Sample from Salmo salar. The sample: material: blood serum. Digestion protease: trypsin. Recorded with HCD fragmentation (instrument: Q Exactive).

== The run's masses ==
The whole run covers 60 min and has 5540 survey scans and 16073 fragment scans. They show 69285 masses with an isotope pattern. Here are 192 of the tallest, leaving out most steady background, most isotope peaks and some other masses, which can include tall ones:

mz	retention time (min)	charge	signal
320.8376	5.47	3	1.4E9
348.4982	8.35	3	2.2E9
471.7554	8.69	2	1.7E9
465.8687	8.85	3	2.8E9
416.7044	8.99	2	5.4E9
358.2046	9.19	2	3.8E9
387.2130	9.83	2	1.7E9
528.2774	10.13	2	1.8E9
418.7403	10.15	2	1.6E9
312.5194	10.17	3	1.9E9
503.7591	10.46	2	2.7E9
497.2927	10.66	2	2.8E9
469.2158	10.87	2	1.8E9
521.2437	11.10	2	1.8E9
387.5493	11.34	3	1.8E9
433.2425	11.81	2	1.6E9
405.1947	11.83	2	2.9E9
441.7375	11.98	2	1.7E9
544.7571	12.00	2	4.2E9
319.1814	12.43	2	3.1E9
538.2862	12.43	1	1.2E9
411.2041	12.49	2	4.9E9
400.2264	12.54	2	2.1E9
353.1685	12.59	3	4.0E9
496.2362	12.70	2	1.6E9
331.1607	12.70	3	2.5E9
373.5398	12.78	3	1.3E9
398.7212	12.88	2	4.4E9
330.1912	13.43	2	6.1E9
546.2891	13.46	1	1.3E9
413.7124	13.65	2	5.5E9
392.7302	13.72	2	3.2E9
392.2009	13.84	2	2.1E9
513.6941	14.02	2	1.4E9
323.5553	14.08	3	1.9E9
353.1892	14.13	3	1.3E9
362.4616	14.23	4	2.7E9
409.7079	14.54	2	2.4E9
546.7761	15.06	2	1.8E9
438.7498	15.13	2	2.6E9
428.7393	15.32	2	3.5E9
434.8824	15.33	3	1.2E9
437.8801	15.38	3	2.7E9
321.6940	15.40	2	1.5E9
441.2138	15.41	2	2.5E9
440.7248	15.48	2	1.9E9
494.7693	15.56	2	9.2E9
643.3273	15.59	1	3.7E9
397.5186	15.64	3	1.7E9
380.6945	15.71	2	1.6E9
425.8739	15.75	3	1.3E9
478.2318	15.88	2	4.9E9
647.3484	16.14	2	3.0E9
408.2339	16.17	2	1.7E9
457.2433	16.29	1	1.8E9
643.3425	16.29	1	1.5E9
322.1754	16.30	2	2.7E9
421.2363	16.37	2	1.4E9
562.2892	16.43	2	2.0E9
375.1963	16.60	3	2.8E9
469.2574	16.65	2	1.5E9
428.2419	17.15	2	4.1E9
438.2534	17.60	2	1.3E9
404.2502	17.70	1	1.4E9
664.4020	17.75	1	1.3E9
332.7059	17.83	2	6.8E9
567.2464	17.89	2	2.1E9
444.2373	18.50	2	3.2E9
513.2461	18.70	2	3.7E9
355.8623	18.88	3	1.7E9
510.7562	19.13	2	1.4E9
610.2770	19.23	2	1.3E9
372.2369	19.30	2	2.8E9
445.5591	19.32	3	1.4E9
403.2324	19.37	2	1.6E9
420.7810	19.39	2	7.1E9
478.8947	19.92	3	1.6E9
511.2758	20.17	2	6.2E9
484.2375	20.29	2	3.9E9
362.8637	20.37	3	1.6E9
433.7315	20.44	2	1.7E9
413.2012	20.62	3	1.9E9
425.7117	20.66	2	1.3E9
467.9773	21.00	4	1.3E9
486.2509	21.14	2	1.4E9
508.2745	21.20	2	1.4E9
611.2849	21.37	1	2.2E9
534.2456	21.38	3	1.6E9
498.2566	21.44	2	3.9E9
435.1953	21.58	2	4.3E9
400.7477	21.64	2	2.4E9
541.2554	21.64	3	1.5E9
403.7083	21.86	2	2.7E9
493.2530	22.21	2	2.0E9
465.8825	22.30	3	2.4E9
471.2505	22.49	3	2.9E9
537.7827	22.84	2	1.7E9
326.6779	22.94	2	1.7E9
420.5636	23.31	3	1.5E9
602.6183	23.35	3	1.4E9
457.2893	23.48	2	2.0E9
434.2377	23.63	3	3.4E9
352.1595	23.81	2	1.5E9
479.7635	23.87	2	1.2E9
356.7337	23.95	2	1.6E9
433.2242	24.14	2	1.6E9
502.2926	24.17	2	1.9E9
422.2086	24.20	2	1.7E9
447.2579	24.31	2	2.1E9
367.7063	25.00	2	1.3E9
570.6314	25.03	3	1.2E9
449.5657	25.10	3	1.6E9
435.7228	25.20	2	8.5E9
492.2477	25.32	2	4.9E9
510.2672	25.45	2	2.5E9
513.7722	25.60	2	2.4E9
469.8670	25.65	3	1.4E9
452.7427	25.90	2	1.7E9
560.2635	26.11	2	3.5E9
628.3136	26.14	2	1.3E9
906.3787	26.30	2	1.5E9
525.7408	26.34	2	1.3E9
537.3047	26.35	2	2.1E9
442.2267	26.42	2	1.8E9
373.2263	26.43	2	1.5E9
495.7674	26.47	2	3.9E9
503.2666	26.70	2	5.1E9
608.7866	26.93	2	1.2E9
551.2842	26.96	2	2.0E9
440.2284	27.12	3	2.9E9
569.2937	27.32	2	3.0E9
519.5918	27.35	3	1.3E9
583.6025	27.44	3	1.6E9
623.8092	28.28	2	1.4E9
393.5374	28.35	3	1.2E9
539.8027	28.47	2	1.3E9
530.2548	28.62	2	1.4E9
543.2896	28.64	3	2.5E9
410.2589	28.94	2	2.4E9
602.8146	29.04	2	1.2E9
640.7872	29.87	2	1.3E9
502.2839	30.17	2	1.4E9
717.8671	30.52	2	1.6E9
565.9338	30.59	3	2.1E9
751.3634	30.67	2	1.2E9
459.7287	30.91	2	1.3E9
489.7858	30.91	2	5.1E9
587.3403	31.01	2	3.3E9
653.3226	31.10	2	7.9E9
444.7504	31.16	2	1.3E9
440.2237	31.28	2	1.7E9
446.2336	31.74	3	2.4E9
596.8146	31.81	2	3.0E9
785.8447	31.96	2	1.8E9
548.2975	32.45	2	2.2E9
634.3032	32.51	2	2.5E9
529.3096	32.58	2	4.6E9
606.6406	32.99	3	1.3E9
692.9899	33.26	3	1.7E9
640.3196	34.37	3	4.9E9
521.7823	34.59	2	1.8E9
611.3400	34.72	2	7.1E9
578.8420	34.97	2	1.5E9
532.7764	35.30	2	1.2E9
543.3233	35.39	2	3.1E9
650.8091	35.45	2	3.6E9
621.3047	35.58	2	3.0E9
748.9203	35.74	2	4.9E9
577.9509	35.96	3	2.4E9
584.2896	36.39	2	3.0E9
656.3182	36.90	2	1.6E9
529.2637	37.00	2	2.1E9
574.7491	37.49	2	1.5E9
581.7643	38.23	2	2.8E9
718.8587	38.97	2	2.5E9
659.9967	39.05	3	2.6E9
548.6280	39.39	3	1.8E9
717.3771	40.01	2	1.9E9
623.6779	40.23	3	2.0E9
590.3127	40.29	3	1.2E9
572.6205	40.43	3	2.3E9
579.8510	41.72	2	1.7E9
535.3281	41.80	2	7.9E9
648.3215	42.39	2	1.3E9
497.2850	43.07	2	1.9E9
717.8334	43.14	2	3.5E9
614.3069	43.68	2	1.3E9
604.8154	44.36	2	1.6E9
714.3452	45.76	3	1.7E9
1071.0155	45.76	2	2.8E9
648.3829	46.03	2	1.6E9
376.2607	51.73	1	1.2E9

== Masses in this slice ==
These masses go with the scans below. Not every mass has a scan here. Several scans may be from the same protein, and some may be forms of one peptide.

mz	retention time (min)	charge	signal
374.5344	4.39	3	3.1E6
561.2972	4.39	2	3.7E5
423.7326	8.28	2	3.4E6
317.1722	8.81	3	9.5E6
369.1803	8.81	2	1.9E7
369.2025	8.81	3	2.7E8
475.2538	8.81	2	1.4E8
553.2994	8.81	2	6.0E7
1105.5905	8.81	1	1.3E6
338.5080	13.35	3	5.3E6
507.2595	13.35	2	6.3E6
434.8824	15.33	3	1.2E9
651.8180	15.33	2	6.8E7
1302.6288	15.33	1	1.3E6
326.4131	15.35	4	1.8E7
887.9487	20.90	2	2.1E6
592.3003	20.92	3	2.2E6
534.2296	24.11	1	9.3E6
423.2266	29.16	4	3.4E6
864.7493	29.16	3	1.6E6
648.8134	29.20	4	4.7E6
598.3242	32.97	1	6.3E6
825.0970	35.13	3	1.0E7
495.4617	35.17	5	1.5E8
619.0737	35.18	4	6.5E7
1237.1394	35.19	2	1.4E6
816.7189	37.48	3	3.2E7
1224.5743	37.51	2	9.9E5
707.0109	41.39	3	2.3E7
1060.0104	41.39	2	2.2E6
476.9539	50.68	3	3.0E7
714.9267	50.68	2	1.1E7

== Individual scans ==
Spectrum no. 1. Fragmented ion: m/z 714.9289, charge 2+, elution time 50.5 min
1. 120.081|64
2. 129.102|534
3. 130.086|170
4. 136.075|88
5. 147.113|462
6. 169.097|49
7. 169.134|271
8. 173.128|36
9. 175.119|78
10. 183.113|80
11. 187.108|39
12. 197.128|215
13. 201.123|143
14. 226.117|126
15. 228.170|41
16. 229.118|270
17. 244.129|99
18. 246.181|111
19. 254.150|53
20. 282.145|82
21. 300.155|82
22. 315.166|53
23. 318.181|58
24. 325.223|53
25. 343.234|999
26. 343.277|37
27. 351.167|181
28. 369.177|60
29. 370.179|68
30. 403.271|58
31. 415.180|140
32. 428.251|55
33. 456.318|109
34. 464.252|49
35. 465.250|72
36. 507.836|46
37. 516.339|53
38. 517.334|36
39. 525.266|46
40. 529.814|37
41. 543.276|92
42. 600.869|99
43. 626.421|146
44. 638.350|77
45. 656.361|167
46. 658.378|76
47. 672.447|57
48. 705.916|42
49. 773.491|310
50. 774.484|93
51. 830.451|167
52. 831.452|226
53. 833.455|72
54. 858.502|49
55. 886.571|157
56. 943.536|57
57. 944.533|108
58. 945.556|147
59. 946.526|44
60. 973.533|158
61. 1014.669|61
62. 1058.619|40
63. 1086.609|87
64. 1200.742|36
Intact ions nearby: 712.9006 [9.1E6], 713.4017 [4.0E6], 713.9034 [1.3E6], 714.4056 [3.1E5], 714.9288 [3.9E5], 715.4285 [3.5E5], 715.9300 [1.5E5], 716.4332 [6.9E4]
Matched peaks: y1+ +K at 147.113; y2+ +V at 246.181; y3+ +P at 343.234; y4+ +L at 456.318; y6+ +GL at 626.421; y7+ +F at 773.491; y8+ +I at 886.571; y9+ +K at 1014.669; y9++ at 507.836; y11+ +AD at 1200.742; y11++ at 600.869; y12++ +D at 658.378; b2+ +LD at 229.118; b3+ +A at 300.155; b4+ +D at 415.180; b5+ +K at 543.276; b6+ +I at 656.361; b9+ +FGL at 973.533; b10+ +L at 1086.609; y1-H2O+ at 129.102; y1-NH3+ at 130.086; y2-H2O+ at 228.170; y3-H2O+ at 325.223; b3-H2O+ at 282.145; b5-H2O+ at 525.266; b6-H2O+ at 638.350; a2+ at 201.123; a10+ at 1058.619; precursor-H2O++ at 705.916; PV-CO internal at 169.134; PV internal at 197.128; DK internal at 244.129; ADK internal at 315.166; IFG internal at 318.181; ADKI internal at 428.251; imm. F at 120.081
Candidate: LDADKIFGLLPVK - 99%

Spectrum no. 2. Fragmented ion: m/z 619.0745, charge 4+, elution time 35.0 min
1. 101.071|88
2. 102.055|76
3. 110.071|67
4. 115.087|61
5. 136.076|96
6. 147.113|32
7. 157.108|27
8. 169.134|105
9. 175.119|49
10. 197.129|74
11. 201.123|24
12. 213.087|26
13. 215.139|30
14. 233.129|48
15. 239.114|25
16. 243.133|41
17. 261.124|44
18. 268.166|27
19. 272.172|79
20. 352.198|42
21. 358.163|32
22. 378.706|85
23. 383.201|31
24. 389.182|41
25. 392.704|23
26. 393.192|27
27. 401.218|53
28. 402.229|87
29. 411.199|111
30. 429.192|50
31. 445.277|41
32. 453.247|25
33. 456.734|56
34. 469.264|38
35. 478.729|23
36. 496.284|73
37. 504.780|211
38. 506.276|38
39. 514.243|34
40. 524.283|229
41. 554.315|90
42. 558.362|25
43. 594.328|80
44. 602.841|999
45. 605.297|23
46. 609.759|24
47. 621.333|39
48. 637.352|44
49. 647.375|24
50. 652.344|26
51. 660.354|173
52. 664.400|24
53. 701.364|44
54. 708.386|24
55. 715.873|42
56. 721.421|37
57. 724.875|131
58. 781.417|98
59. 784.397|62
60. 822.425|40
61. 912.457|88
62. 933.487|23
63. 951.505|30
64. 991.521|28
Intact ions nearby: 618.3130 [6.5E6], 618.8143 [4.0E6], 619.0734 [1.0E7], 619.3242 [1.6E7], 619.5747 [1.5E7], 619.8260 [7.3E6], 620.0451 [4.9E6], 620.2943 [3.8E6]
Matched peaks: y1+ +R at 175.119; y2+ +P at 272.172; y5+ +HVR at 664.400; y7++ +C(cam)L at 469.264; y8++ +A at 504.780; y9++ +V at 554.315; y10++ +P at 602.841; y10+++ at 402.229; y11++ +D at 660.354; y12++ +E at 724.875; y13++ +L at 781.417; b4+ at 411.199; b5+ +I at 524.283; b6+ +P at 621.333; b7+ +Y at 784.397; b7++ at 392.704; b8+ +Q at 912.457; b8++ at 456.734; y1-H2O+ at 157.108; y5-NH3+ at 647.375; y8-NH3+ at 991.521; y10-NH3++ at 594.328; y12-H2O++ at 715.873; b4-H2O+ at 393.192; b5-H2O+ at 506.276; a4+ at 383.201; PV-CO internal at 169.134; PV internal at 197.129; DP internal at 213.087; LE-CO internal at 215.139; PY-CO internal at 233.129; TH internal at 239.114; LE internal at 243.133; PY internal at 261.124; PVA internal at 268.166; THI internal at 352.198; LED internal at 358.163; PYQ internal at 389.182; TTHI internal at 453.247; imm. Q at 101.071; imm. E at 102.055; imm. H at 110.071; imm. Y at 136.076
Candidate: ATTHIPYQLEDPVAC(cam)LHVRPR - 99%

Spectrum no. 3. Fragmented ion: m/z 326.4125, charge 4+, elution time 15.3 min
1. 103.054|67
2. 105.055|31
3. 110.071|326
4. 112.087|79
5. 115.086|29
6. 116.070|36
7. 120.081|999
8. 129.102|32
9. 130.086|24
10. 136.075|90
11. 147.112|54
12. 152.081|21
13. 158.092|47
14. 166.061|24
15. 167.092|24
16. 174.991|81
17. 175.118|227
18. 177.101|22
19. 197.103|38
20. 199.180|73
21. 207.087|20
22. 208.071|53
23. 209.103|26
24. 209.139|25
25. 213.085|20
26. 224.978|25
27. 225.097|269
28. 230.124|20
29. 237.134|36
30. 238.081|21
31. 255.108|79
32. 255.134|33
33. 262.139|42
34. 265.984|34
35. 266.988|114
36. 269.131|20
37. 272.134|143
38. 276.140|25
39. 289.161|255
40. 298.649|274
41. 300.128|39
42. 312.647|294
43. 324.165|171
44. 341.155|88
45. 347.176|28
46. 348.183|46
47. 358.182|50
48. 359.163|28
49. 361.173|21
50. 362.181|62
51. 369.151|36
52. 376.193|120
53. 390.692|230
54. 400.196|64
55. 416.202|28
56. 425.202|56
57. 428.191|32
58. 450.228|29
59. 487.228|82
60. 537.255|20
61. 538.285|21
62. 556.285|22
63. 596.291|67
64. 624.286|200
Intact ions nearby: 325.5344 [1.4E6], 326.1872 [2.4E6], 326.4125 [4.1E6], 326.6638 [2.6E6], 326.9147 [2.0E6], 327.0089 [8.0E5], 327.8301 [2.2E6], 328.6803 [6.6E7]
Matched peaks: y1+ +R at 175.118; y2+ +N at 289.161; y3+ +S at 376.193; b2+ +SH at 225.097; b3+ +V at 324.165; b4+ +Y at 487.228; b5+ +H at 624.286; b5++ at 312.647; b6++ +V at 362.181; b7++ +G at 390.692; y1-NH3+ at 158.092; y2-NH3+ at 272.134; y3-H2O+ at 358.182; y3-NH3+ at 359.163; y7-NH3++ at 400.196; b2-H2O+ at 207.087; a2+ at 197.103; a5+ at 596.291; HV-CO internal at 209.139; HV internal at 237.134; HVYH internal at 537.255; imm. H at 110.071; imm. R-NH3 at 112.087; imm. F at 120.081; imm. Y at 136.075
Candidate: SHVYHVGFSNR - 99%

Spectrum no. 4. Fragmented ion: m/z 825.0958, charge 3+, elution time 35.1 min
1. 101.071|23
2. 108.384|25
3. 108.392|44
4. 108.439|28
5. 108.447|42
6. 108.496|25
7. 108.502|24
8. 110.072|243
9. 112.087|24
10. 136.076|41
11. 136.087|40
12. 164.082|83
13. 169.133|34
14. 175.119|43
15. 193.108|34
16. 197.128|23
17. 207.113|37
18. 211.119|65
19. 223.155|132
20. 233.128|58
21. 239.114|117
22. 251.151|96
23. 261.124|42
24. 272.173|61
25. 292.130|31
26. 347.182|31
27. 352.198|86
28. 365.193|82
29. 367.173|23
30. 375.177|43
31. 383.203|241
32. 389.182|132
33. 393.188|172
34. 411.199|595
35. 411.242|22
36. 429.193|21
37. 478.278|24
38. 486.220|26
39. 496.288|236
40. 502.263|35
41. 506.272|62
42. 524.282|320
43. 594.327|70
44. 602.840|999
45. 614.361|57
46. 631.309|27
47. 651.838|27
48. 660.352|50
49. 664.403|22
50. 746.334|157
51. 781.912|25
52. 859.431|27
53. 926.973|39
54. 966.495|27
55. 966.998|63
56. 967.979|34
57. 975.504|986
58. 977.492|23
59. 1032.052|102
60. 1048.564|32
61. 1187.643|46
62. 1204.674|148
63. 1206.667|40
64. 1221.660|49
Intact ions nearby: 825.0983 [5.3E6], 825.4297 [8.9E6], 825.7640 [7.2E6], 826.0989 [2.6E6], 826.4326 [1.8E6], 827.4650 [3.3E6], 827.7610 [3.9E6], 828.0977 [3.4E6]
The same neutral mass as scan 2, in a different charge state and at about the same time. Shared peaks include that scan's b4+, b5+, y1+, y2+, y5+, y10++ and y11++.
Matched peaks: y1+ +R at 175.119; y2+ +P at 272.173; y5+ +HVR at 664.403; y10+ at 1204.674; y10++ at 602.840; y11++ +D at 660.352; y15++ at 926.973; y16++ +P at 975.504; y17++ +I at 1032.052; b4+ at 411.199; b5+ +I at 524.282; y3-NH3+ at 411.242; y10-NH3+ at 1187.643; y10-NH3++ at 594.327; y11-NH3++ at 651.838; y16-H2O++ at 966.495; y16-NH3++ at 966.998; b4-H2O+ at 393.188; b5-H2O+ at 506.272; a4+ at 383.203; a5+ at 496.288; PV-CO internal at 169.133; PV internal at 197.128; TH-CO internal at 211.119; HI-CO internal at 223.155; PY-CO internal at 233.128; TH internal at 239.114; HI internal at 251.151; PY internal at 261.124; YQ internal at 292.130; THI internal at 352.198; PYQ internal at 389.182; QLED internal at 486.220; IPYQ internal at 502.263; PYQLE internal at 631.309; PYQLED internal at 746.334; imm. Q at 101.071; imm. H at 110.072; imm. R-NH3 at 112.087; imm. Y at 136.076
Candidate: ATTHIPYQLEDPVAC(cam)LHVRPR - 90%

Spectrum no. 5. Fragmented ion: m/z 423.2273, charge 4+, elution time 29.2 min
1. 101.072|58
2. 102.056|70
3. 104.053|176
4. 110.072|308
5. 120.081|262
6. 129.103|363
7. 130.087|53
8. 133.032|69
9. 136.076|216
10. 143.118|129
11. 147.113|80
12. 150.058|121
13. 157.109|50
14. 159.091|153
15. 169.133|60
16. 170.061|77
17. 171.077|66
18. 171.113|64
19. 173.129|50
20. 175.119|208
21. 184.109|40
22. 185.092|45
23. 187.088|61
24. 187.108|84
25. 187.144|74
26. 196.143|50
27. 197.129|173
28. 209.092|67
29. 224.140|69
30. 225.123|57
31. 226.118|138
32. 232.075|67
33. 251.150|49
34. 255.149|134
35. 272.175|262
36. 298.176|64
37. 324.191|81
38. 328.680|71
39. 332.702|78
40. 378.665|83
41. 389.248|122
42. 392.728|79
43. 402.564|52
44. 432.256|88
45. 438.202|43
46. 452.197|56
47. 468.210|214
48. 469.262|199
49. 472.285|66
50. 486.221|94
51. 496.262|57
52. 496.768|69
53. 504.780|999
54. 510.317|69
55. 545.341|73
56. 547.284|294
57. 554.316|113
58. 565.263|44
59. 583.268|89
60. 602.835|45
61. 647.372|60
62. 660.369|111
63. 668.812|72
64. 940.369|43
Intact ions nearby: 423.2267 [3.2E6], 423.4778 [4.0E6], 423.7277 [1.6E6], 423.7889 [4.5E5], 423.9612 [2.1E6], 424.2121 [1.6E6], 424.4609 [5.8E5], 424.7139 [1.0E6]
Relative to scan 4, the neutral mass is about 783.39 Da lighter. The peaks in common include scan 4's y1+, y2+ and y10++.
Matched peaks: y1+ +R at 175.119; y2+ +P at 272.175; y5++ +HVR at 332.702; y6++ +L at 389.248; y7++ +C(cam) at 469.262; y8++ +A at 504.780; y9++ +V at 554.316; y10++ +P at 602.835; b4+ at 486.221; b5+ +P at 583.268; y1-H2O+ at 157.109; y2-NH3+ at 255.149; y4-NH3+ at 510.317; y5-NH3+ at 647.372; y5-NH3++ at 324.191; y8-NH3++ at 496.262; b2-H2O+ at 224.140; b2-NH3+ at 225.123; b4-H2O+ at 468.210; b5-H2O+ at 565.263; a1+ at 101.072; VA-CO internal at 143.118; PV-CO internal at 169.133; VA internal at 171.113; PV internal at 197.129; AC(cam) internal at 232.075; LH internal at 251.150; imm. E at 102.056; imm. H at 110.072; y8-NH3++ isotope at 496.768
Candidate: QLEDPVAC(cam)LHVRPR - 99%

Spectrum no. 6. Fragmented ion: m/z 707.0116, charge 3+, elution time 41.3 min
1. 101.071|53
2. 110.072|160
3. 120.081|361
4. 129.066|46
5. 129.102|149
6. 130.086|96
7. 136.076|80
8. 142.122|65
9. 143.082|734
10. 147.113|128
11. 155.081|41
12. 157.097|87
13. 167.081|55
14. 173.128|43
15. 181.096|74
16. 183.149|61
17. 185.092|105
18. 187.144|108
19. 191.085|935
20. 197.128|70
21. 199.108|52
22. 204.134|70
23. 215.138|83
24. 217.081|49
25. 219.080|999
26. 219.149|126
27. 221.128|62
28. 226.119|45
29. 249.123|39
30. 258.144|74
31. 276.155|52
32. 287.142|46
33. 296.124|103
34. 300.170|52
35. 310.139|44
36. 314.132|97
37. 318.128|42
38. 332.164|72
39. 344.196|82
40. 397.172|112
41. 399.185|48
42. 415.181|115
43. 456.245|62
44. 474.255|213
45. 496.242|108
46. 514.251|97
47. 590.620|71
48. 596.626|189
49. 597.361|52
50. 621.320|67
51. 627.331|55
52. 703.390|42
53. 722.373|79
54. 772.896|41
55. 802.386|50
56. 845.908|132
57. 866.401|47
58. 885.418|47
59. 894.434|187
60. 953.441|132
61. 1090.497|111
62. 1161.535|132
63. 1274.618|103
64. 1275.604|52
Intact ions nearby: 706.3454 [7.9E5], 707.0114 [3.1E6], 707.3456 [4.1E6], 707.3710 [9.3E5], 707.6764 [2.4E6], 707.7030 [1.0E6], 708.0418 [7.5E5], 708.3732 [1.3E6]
Matched peaks: y1+ +K at 147.113; y2+ +E at 276.155; y4+ +PT at 474.255; y5+ +F at 621.320; y7+ +MN at 866.401; y8+ +S at 953.441; y9+ +H at 1090.497; y10+ +A at 1161.535; y11+ +I at 1274.618; y14++ +ETV at 802.386; y15++ +S at 845.908; y16++ +P at 894.434; y16+++ at 596.626; b2+ +SM at 219.080; b3+ +L at 332.164; y1-H2O+ at 129.102; y1-NH3+ at 130.086; y2-H2O+ at 258.144; y4-H2O+ at 456.245; a2+ at 191.085; PS-CO internal at 157.097; PS-H2O internal at 167.081; PT-H2O internal at 181.096; PS internal at 185.092; PT internal at 199.108; SE internal at 217.081; PSE-H2O internal at 296.124; PSE internal at 314.132; SET internal at 318.128; PSET internal at 415.181; PSETV internal at 514.251; PSETVI internal at 627.331; imm. H at 110.072; imm. F at 120.081
Candidate: SMLPSETVIAHSMNFPTEK - 99%

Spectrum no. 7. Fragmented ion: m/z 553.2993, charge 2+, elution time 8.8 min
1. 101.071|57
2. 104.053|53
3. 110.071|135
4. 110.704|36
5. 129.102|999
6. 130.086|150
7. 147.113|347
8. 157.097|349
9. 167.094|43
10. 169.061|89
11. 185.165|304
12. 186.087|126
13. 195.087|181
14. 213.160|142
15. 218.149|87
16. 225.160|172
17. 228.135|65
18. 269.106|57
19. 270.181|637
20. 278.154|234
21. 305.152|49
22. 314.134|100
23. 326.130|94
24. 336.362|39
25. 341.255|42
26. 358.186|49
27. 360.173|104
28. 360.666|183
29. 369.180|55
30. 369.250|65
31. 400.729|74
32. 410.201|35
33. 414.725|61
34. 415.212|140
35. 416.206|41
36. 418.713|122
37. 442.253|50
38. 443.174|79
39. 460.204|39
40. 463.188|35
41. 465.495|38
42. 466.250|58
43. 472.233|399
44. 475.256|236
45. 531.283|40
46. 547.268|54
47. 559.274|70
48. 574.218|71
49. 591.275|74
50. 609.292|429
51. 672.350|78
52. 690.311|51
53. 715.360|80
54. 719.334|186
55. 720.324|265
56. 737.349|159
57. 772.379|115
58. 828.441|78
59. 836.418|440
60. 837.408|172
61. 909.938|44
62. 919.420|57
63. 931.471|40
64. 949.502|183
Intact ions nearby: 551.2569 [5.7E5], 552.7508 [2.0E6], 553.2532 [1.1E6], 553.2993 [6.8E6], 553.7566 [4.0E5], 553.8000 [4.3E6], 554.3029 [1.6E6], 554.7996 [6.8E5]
Matched peaks: y1+ +K at 147.113; y2+ +M at 278.154; y3+ +H at 415.212; y4+ +G at 472.233; y5+ +H at 609.292; y5++ at 305.152; y6+ +Q at 737.349; y6++ at 369.180; y7+ +V at 836.418; y7++ at 418.713; y8+ +I at 949.502; y8++ at 475.256; b2+ +GV at 157.097; b3+ +I at 270.181; b4+ +V at 369.250; b8+ at 828.441; b8++ at 414.725; y1-NH3+ at 130.086; y6-NH3+ at 720.324; y6-NH3++ at 360.666; y7-NH3++ at 410.201; a2+ at 129.102; a4+ at 341.255; HG-CO internal at 167.094; VI-CO internal at 185.165; HG internal at 195.087; VI internal at 213.160; VQ internal at 228.135; HM internal at 269.106; GHM internal at 326.130; QHGH internal at 460.204; HGHM internal at 463.188; imm. Q at 101.071; imm. M at 104.053; imm. H at 110.071
Candidate: GVIVQHGHMK - 99%
Probable co-eluting peptide: GQM(ox)GPAAEEAK, charge 2, m/z 552.75; its peaks: b2+ at 186.087; y2+ at 218.149; y5+ at 547.268; y7+ at 715.360; y8+ at 772.379; y9+ at 919.420

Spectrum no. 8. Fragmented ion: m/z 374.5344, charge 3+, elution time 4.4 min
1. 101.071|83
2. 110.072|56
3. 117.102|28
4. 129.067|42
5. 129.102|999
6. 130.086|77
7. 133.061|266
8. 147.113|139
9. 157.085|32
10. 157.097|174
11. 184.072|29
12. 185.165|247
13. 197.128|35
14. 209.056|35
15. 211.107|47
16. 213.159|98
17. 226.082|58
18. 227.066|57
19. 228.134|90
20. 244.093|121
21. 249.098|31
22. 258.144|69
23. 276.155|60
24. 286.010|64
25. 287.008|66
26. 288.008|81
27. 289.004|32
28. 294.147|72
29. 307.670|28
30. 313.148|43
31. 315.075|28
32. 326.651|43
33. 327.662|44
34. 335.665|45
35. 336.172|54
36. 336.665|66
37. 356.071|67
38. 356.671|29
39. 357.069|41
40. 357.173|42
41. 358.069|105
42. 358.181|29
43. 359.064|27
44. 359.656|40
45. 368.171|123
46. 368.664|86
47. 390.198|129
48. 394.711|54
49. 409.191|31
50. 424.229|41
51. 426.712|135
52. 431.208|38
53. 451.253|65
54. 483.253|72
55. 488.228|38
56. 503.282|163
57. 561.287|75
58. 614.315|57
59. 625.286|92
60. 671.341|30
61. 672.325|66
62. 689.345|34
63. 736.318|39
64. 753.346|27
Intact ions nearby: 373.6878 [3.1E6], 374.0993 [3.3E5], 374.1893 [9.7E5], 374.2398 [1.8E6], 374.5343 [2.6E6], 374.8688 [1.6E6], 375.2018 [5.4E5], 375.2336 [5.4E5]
Relative to scan 7, this peptide measures about 16.00 Da heavier. Recurring here: that scan's b2+ and y1+. Shifted by that mass, divided by the ion's charge: that scan's y2+ to 294.147, y3+ to 431.208, y4+ to 488.228, y5+ to 625.286, y5++ to 313.148.
Matched peaks: y1+ +K at 147.113; y2+ +M(ox) at 294.147; y3+ +H at 431.208; y4+ +G at 488.228; y5+ +H at 625.286; y5++ at 313.148; y6+ +Q at 753.346; y7++ +V at 426.712; y8++ +I at 483.253; b2+ +GV at 157.097; y1-NH3+ at 130.086; y4-CH4SO+ at 424.229; y5-CH4SO+ at 561.287; y6-CH4SO+ at 689.345; y6-NH3+ at 736.318; y6-NH3++ at 368.664; y7-CH4SO++ at 394.711; y8-CH4SO++ at 451.253; a2+ at 129.102; imm. Q at 101.071; imm. H at 110.072
Candidate: GVIVQHGHM(ox)K - 99%

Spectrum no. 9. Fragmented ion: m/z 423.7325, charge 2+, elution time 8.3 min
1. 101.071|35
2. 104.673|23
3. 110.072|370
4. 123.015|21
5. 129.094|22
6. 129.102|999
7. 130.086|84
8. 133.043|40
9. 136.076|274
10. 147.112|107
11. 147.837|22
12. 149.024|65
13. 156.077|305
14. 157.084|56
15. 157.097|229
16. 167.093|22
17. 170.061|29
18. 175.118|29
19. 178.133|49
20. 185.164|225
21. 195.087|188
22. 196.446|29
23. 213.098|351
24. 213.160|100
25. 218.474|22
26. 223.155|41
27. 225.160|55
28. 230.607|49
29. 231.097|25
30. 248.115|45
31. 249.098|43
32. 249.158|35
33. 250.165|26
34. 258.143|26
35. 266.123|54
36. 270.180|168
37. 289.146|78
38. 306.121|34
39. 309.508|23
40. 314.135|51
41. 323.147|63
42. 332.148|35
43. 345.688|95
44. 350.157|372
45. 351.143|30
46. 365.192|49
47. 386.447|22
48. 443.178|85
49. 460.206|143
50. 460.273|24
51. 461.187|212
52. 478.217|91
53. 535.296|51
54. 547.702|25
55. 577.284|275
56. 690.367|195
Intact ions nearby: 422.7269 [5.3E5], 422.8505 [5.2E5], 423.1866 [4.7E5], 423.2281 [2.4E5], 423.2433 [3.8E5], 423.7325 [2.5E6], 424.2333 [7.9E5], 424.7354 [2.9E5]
Compared with scan 7, the neutral mass is about 259.13 Da lighter. Shared peaks include scan 7's b2+ and b3+. Moved by the same mass: that scan's y3+ to 156.077 (y1+ here), y4+ to 213.098 (y2+ here), y5+ to 350.157 (y3+ here), y6+ to 478.217 (y4+ here), y7+ to 577.284 (y5+ here).
Matched peaks: y1+ +H at 156.077; y2+ +G at 213.098; y3+ +H at 350.157; y4+ +Q at 478.217; y5+ +V at 577.284; y5++ at 289.146; y6+ +I at 690.367; y6++ at 345.688; b2+ +GV at 157.097; b3+ +I at 270.180; y2-H2O+ at 195.087; y3-H2O+ at 332.148; y4-H2O+ at 460.206; y4-NH3+ at 461.187; y4-NH3++ at 231.097; a2+ at 129.102; VI-CO internal at 185.164; VI internal at 213.160; QH internal at 266.123; QHG internal at 323.147; VQH internal at 365.192; imm. Q at 101.071; imm. H at 110.072
Candidate: GVIVQHGH - 99%

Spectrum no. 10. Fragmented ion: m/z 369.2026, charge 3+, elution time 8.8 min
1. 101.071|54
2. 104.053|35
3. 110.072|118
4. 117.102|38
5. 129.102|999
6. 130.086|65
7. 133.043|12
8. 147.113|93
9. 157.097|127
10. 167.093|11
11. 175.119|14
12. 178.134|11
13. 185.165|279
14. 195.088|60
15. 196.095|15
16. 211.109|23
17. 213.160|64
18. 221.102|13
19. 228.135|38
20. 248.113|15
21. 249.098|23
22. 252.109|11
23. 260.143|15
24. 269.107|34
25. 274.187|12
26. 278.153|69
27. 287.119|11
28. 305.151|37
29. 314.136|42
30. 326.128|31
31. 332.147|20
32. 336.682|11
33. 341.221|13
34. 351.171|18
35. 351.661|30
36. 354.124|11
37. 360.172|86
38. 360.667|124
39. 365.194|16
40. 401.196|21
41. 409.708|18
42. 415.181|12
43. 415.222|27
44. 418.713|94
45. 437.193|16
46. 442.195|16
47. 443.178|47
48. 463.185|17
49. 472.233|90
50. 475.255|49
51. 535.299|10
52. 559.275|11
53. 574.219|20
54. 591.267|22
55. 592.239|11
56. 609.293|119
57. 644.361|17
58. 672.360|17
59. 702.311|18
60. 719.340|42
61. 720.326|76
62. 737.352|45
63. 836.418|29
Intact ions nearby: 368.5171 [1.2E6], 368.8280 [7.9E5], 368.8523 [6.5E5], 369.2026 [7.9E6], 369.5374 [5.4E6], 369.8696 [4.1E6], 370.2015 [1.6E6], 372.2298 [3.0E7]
The same neutral mass as scan 7, in a different charge state and at about the same time. The peaks in common include scan 7's y2+, y4+, y5+, y5++, y6+, y7+, y7++ and y8++.
Matched peaks: y1+ +K at 147.113; y2+ +M at 278.153; y4+ +GH at 472.233; y5+ +H at 609.293; y5++ at 305.151; y6+ +Q at 737.352; y7+ +V at 836.418; y7++ at 418.713; y8++ +I at 475.255; b2+ +GV at 157.097; y1-NH3+ at 130.086; y2-H2O+ at 260.143; y6-NH3+ at 720.326; y6-NH3++ at 360.667; a2+ at 129.102; HG-CO internal at 167.093; VI-CO internal at 185.165; HG internal at 195.088; VI internal at 213.160; VQ internal at 228.135; HM internal at 269.107; GHM internal at 326.128; HGH internal at 332.147; IVQ internal at 341.221; VQH internal at 365.194; HGHM internal at 463.185; imm. Q at 101.071; imm. M at 104.053; imm. H at 110.072
Candidate: GVIVQHGHMK - 99%

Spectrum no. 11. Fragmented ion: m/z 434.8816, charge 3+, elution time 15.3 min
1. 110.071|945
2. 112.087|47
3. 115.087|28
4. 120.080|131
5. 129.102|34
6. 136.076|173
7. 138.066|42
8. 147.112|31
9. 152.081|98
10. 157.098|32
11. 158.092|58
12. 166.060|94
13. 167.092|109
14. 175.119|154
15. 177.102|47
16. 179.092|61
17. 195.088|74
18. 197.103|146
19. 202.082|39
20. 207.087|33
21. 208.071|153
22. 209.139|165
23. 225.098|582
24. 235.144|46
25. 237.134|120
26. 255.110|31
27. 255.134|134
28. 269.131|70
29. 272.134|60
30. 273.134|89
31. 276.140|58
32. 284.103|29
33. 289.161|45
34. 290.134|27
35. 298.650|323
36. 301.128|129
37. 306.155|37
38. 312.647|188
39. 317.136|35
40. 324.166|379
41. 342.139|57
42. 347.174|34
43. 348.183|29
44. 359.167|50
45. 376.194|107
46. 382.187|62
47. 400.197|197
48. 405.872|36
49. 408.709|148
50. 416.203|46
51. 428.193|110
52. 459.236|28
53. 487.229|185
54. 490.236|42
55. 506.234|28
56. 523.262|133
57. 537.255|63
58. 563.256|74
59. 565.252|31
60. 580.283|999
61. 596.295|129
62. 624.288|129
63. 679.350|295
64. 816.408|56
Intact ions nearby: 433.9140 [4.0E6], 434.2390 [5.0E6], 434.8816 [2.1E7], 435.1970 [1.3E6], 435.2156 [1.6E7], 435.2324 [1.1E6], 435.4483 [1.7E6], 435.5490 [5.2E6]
Same neutral mass as scan 3, at another charge and at about the same time. The peaks in common include that scan's b2+, b3+, b4+, b5+, b5++, y1+, y2+ and y3+.
Matched peaks: y1+ +R at 175.119; y2+ +N at 289.161; y3+ +S at 376.194; y4+ +F at 523.262; y5+ +G at 580.283; y6+ +V at 679.350; y7+ +H at 816.408; y7++ at 408.709; y8++ +Y at 490.236; y10+++ +HV at 405.872; b2+ +SH at 225.098; b3+ +V at 324.166; b4+ +Y at 487.229; b5+ +H at 624.288; b5++ at 312.647; y1-NH3+ at 158.092; y2-NH3+ at 272.134; y3-NH3+ at 359.167; y4-NH3+ at 506.234; y5-NH3+ at 563.256; y7-NH3++ at 400.197; b2-H2O+ at 207.087; b3-H2O+ at 306.155; a2+ at 197.103; a4+ at 459.236; a5+ at 596.295; VG-CO internal at 129.102; VG internal at 157.098; SN internal at 202.082; HV-CO internal at 209.139; HV internal at 237.134; YH-CO internal at 273.134; YH internal at 301.128; HVYH internal at 537.255; imm. H at 110.071; imm. R-NH3 at 112.087; imm. F at 120.080; imm. Y at 136.076
Candidate: SHVYHVGFSNR - 99%

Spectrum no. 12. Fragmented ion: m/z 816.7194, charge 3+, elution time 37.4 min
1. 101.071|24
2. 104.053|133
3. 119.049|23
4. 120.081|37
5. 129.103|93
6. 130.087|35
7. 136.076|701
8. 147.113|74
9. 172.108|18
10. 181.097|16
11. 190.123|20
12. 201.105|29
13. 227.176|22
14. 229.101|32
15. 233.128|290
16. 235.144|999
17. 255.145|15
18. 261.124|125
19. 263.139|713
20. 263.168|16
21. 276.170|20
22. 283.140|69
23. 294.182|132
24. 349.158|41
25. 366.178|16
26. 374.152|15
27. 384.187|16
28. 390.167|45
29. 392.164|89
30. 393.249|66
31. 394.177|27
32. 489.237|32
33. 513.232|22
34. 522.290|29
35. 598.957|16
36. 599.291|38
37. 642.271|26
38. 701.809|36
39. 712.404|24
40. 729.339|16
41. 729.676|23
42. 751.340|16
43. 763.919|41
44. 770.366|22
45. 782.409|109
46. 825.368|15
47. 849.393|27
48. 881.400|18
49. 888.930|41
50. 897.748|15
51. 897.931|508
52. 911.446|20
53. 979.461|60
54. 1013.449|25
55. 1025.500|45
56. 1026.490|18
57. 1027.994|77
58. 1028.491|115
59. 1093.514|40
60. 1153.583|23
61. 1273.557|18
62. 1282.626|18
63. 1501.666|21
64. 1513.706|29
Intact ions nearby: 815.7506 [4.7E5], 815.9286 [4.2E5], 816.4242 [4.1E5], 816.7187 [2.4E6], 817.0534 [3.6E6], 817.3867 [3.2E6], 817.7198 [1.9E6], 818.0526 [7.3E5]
Matched peaks: y1+ +K at 147.113; y2+ +F at 294.182; y3+ +V at 393.249; y4+ +E at 522.290; y6+ +PY at 782.409; y7+ +E at 911.446; y8+ +N at 1025.500; y9+ +K at 1153.583; y10+ +E at 1282.626; y14++ at 849.393; y15++ +P at 897.931; y16++ +Y at 979.461; y17++ +P at 1027.994; y18++ +M at 1093.514; y18+++ at 729.339; b2+ +YV at 263.139; b3+ +M at 394.177; b6+ +PYP at 751.340; y1-H2O+ at 129.103; y1-NH3+ at 130.087; y2-H2O+ at 276.170; y15-H2O++ at 888.930; b14-NH3++ at 825.368; a2+ at 235.144; a3+ at 366.178; MP-CO internal at 201.105; MP internal at 229.101; PY-CO internal at 233.128; PY internal at 261.124; PGQ internal at 283.140; PGQT internal at 384.187; EPY internal at 390.167; MPY internal at 392.164; PYEV internal at 489.237; PGQTE internal at 513.232; PGQTEE internal at 642.271; imm. Q at 101.071; imm. M at 104.053; imm. F at 120.081; imm. Y at 136.076; y18+++ isotope at 729.676; y17++ isotope at 1028.491
Candidate: YVMPYPGQTEEKNEPYEVFK - 99%

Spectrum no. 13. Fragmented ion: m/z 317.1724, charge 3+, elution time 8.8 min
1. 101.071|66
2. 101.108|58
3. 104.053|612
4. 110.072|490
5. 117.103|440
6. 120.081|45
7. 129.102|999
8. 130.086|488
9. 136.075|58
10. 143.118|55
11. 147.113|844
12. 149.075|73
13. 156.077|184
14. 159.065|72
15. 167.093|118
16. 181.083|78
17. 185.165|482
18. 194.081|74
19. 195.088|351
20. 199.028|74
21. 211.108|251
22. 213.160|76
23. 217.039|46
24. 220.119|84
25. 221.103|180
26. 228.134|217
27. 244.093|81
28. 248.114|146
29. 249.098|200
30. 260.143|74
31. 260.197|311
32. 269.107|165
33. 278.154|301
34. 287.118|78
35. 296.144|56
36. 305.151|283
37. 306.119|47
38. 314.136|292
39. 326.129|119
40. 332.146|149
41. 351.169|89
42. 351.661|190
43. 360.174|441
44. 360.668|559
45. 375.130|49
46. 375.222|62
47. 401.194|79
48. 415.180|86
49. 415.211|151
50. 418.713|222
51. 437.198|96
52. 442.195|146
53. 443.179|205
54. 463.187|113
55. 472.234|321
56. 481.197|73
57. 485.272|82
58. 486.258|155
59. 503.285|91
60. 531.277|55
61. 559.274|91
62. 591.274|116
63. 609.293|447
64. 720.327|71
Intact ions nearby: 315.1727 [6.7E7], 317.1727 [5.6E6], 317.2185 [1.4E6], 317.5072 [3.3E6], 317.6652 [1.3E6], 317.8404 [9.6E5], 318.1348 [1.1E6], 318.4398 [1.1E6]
Relative to scan 7, this peptide measures about 156.09 Da lighter. The two peak together, so the shorter may have broken off the longer in the ion source. Recurring here: scan 7's y1+, y2+, y3+, y4+, y5+, y5++ and y7++. Shifted by that mass: scan 7's b4+ to 213.160 (b2+ here).
Matched peaks: y1+ +K at 147.113; y2+ +M at 278.154; y3+ +H at 415.211; y4+ +G at 472.234; y5+ +H at 609.293; y5++ at 305.151; y7++ +VQ at 418.713; b2+ +IV at 213.160; y1-H2O+ at 129.102; y1-NH3+ at 130.086; y2-H2O+ at 260.143; y6-NH3+ at 720.327; y6-NH3++ at 360.668; a2+ at 185.165; HG-CO internal at 167.093; HG internal at 195.088; VQ internal at 228.134; HM internal at 269.107; GHM internal at 326.129; HGH internal at 332.146; HGHM internal at 463.187; imm. Q at 101.071; imm. K at 101.108; imm. M at 104.053; imm. H at 110.072
Candidate: IVQHGHMK - 99%

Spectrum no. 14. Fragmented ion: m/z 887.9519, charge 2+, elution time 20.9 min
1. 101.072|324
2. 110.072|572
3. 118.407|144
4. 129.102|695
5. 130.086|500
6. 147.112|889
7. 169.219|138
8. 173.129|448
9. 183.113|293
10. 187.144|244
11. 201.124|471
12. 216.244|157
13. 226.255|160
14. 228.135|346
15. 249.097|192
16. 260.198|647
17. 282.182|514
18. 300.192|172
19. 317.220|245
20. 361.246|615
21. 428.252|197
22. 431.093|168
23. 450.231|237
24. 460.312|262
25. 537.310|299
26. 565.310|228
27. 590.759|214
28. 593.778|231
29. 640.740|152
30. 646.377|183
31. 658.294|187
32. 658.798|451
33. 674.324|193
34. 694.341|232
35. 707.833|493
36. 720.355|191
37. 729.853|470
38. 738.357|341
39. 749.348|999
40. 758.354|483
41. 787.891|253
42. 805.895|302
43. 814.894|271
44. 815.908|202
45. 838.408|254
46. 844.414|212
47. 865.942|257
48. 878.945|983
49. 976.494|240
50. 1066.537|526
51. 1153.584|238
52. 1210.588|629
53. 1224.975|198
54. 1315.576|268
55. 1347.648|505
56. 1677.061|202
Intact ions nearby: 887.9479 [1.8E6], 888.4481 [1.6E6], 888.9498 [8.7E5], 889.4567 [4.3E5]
Matched peaks: y1+ +K at 147.112; y2+ +L at 260.198; y3+ +T at 361.246; y4+ +V at 460.312; y6+ +GE at 646.377; y10+ at 1066.537; y11+ +S at 1153.584; y12+ +G at 1210.588; y13+ +H at 1347.648; y13++ at 674.324; y14++ +Q at 738.357; y15++ +V at 787.891; y16++ +T at 838.408; b2+ +VT at 201.124; b3+ +V at 300.192; b4+ +Q at 428.252; b5+ +H at 565.310; b12++ at 593.778; b13+ +E at 1315.576; b13++ at 658.294; b14++ +V at 707.833; b15++ +T at 758.354; b16++ +L at 814.894; y1-H2O+ at 129.102; y1-NH3+ at 130.086; y14-NH3++ at 729.853; b2-H2O+ at 183.113; b3-H2O+ at 282.182; b15-H2O++ at 749.348; b16-H2O++ at 805.895; a2+ at 173.129; a5+ at 537.310; precursor-H2O++ at 878.945; VQ internal at 228.135; imm. Q at 101.072; imm. H at 110.072
Candidate: VTVQHGSPATEGEVTLK with a sodium ion in place of a proton (+21.982 Da) (unlocalised) - 90%

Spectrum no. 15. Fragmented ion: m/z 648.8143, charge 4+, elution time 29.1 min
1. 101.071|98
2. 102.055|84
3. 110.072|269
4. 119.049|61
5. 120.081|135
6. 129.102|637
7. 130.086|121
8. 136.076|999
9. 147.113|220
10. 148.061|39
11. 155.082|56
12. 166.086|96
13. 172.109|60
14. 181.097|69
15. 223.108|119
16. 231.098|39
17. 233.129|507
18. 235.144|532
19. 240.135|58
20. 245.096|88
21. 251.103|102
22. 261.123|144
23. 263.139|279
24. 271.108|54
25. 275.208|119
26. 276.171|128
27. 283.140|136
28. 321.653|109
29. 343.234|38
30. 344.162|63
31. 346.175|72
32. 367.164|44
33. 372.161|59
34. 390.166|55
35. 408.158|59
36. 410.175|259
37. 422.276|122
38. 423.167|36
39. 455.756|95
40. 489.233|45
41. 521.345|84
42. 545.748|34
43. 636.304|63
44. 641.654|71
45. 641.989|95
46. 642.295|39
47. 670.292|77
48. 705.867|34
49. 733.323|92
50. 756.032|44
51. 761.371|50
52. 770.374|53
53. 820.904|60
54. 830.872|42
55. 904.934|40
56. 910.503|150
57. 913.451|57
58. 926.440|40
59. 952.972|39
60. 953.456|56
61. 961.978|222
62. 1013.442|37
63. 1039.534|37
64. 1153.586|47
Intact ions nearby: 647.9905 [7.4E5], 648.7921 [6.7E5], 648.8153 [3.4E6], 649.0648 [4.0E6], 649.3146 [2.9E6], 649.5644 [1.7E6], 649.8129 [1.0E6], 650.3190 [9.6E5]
Matched peaks: y1+ +K at 147.113; y2+ +K at 275.208; y3+ +F at 422.276; y4+ +V at 521.345; y7+ +PYE at 910.503; y7++ at 455.756; y9+ +NE at 1153.586; y11++ +EK at 705.867; y13++ +TE at 820.904; y15++ +GQ at 913.451; y16++ +P at 961.978; y16+++ at 641.654; b2+ +YV at 263.139; b3+ +M(ox) at 410.175; b5+ +PY at 670.292; y1-H2O+ at 129.102; y1-NH3+ at 130.086; y15-NH3++ at 904.934; y16-H2O++ at 952.972; y16-NH3++ at 953.456; b3-CH4SO+ at 346.175; a2+ at 235.144; a5+ at 642.295; PG internal at 155.082; TE internal at 231.098; PY-CO internal at 233.129; M(ox)P internal at 245.096; PY internal at 261.123; FK internal at 276.171; PGQ internal at 283.140; VM(ox)P internal at 344.162; EPY internal at 390.166; M(ox)PY internal at 408.158; PYEV internal at 489.233; PYEVF internal at 636.304; imm. Q at 101.071; imm. E at 102.055; imm. F at 120.081; imm. Y at 136.076; y16+++ isotope at 641.989
Candidate: YVM(ox)PYPGQTEEKNEPYEVFKK - 99%

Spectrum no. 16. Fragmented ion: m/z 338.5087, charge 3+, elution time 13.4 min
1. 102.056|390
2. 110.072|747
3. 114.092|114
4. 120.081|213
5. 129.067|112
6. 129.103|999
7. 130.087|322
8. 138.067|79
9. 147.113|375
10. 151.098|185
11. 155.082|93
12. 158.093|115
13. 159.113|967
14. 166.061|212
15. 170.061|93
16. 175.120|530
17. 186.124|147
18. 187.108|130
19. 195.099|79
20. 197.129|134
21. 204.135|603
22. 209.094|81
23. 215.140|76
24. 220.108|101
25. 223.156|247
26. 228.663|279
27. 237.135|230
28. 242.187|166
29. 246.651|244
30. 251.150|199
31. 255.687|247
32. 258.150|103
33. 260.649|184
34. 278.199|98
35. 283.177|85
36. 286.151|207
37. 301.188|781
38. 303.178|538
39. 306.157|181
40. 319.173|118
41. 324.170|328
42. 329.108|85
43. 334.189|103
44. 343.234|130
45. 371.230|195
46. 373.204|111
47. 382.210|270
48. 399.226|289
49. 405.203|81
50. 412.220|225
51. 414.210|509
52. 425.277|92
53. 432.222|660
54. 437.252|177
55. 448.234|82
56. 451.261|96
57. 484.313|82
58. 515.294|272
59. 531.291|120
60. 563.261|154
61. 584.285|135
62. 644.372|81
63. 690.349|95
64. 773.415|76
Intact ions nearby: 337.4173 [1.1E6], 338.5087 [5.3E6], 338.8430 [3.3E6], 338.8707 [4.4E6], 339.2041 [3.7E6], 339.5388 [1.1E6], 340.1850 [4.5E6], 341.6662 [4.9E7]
Matched peaks: y1+ +K at 147.113; y2+ +G at 204.135; y3+ +P at 301.188; y3++ at 151.098; y6+ +IM(ox)E at 690.349; y7++ +H at 414.210; b2+ +SV at 187.108; b3+ +H at 324.170; b4+ +I at 437.252; b5+ +M(ox) at 584.285; y1-H2O+ at 129.103; y1-NH3+ at 130.087; y2-H2O+ at 186.124; y3-H2O+ at 283.177; y4-H2O+ at 412.220; y7-CH4SO++ at 382.210; y7-H2O++ at 405.203; b3-H2O+ at 306.157; a2+ at 159.113; imm. E at 102.056; imm. H at 110.072
Candidate: SVHIM(ox)EPGK - 99%

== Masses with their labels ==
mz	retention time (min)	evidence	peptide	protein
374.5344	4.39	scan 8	GVIVQHGHM(ox)K	Alpha-2-macroglobulin (A0A1S3NRT6)
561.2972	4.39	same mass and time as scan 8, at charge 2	GVIVQHGHM(ox)K	Alpha-2-macroglobulin (A0A1S3NRT6)
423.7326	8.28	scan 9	GVIVQHGH	Alpha-2-macroglobulin (A0A1S3NRT6)
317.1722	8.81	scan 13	IVQHGHMK	Alpha-2-macroglobulin (A0A1S3NRT6)
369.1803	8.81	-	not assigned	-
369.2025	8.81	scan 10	GVIVQHGHMK	Alpha-2-macroglobulin (A0A1S3NRT6)
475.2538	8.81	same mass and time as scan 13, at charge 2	IVQHGHMK	Alpha-2-macroglobulin (A0A1S3NRT6)
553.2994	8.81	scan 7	GVIVQHGHMK	Alpha-2-macroglobulin (A0A1S3NRT6)
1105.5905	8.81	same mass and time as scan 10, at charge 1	GVIVQHGHMK	Alpha-2-macroglobulin (A0A1S3NRT6)
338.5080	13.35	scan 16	SVHIM(ox)EPGK	Alpha-2-macroglobulin (A0A1S3NRT6)
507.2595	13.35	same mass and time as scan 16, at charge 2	SVHIM(ox)EPGK	Alpha-2-macroglobulin (A0A1S3NRT6)
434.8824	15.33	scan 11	SHVYHVGFSNR	Alpha-2-macroglobulin (A0A1S3NRT6)
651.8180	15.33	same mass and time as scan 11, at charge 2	SHVYHVGFSNR	Alpha-2-macroglobulin (A0A1S3NRT6)
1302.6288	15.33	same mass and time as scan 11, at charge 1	SHVYHVGFSNR	Alpha-2-macroglobulin (A0A1S3NRT6)
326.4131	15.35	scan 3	SHVYHVGFSNR	Alpha-2-macroglobulin (A0A1S3NRT6)
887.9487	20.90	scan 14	VTVQHGSPATEGEVTLK plus a sodium ion in place of a proton (+21.982 Da), site not determined	Alpha-2-macroglobulin (A0A1S3NRT6)
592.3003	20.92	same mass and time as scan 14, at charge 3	VTVQHGSPATEGEVTLK with a sodium ion in place of a proton (+21.982 Da) (unlocalised)	Alpha-2-macroglobulin (A0A1S3NRT6)
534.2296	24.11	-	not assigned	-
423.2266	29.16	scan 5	QLEDPVAC(cam)LHVRPR	Alpha-2-macroglobulin (A0A1S3NRT6)
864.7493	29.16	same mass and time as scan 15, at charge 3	YVM(ox)PYPGQTEEKNEPYEVFKK	Alpha-2-macroglobulin (A0A1S3NRT6)
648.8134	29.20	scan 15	YVM(ox)PYPGQTEEKNEPYEVFKK	Alpha-2-macroglobulin (A0A1S3NRT6)
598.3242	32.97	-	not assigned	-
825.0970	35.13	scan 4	ATTHIPYQLEDPVAC(cam)LHVRPR	Alpha-2-macroglobulin (A0A1S3NRT6)
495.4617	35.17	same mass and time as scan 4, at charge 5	ATTHIPYQLEDPVAC(cam)LHVRPR	Alpha-2-macroglobulin (A0A1S3NRT6)
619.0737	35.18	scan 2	ATTHIPYQLEDPVAC(cam)LHVRPR	Alpha-2-macroglobulin (A0A1S3NRT6)
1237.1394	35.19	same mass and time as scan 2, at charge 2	ATTHIPYQLEDPVAC(cam)LHVRPR	Alpha-2-macroglobulin (A0A1S3NRT6)
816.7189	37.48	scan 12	YVMPYPGQTEEKNEPYEVFK	Alpha-2-macroglobulin (A0A1S3NRT6)
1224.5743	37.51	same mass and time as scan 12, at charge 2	YVMPYPGQTEEKNEPYEVFK	Alpha-2-macroglobulin (A0A1S3NRT6)
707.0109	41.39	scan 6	SMLPSETVIAHSMNFPTEK	Alpha-2-macroglobulin (A0A1S3NRT6)
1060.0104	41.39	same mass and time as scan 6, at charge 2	SMLPSETVIAHSMNFPTEK	Alpha-2-macroglobulin (A0A1S3NRT6)
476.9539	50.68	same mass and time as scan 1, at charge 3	LDADKIFGLLPVK	Alpha-2-macroglobulin (A0A1S3NRT6)
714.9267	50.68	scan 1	LDADKIFGLLPVK	Alpha-2-macroglobulin (A0A1S3NRT6)

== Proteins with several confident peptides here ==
- Scans 1, 2, 3, 4, 5, 6, 7, 8, 9, 10, 11, 12, 13, 14, 15 and 16: 12 peptides of Alpha-2-macroglobulin (LOC106580921, A0A1S3NRT6). These scans cover residues 517-543, 560-578, 619-627, 629-662, 664-684 and 711-721 of its 1461 residues.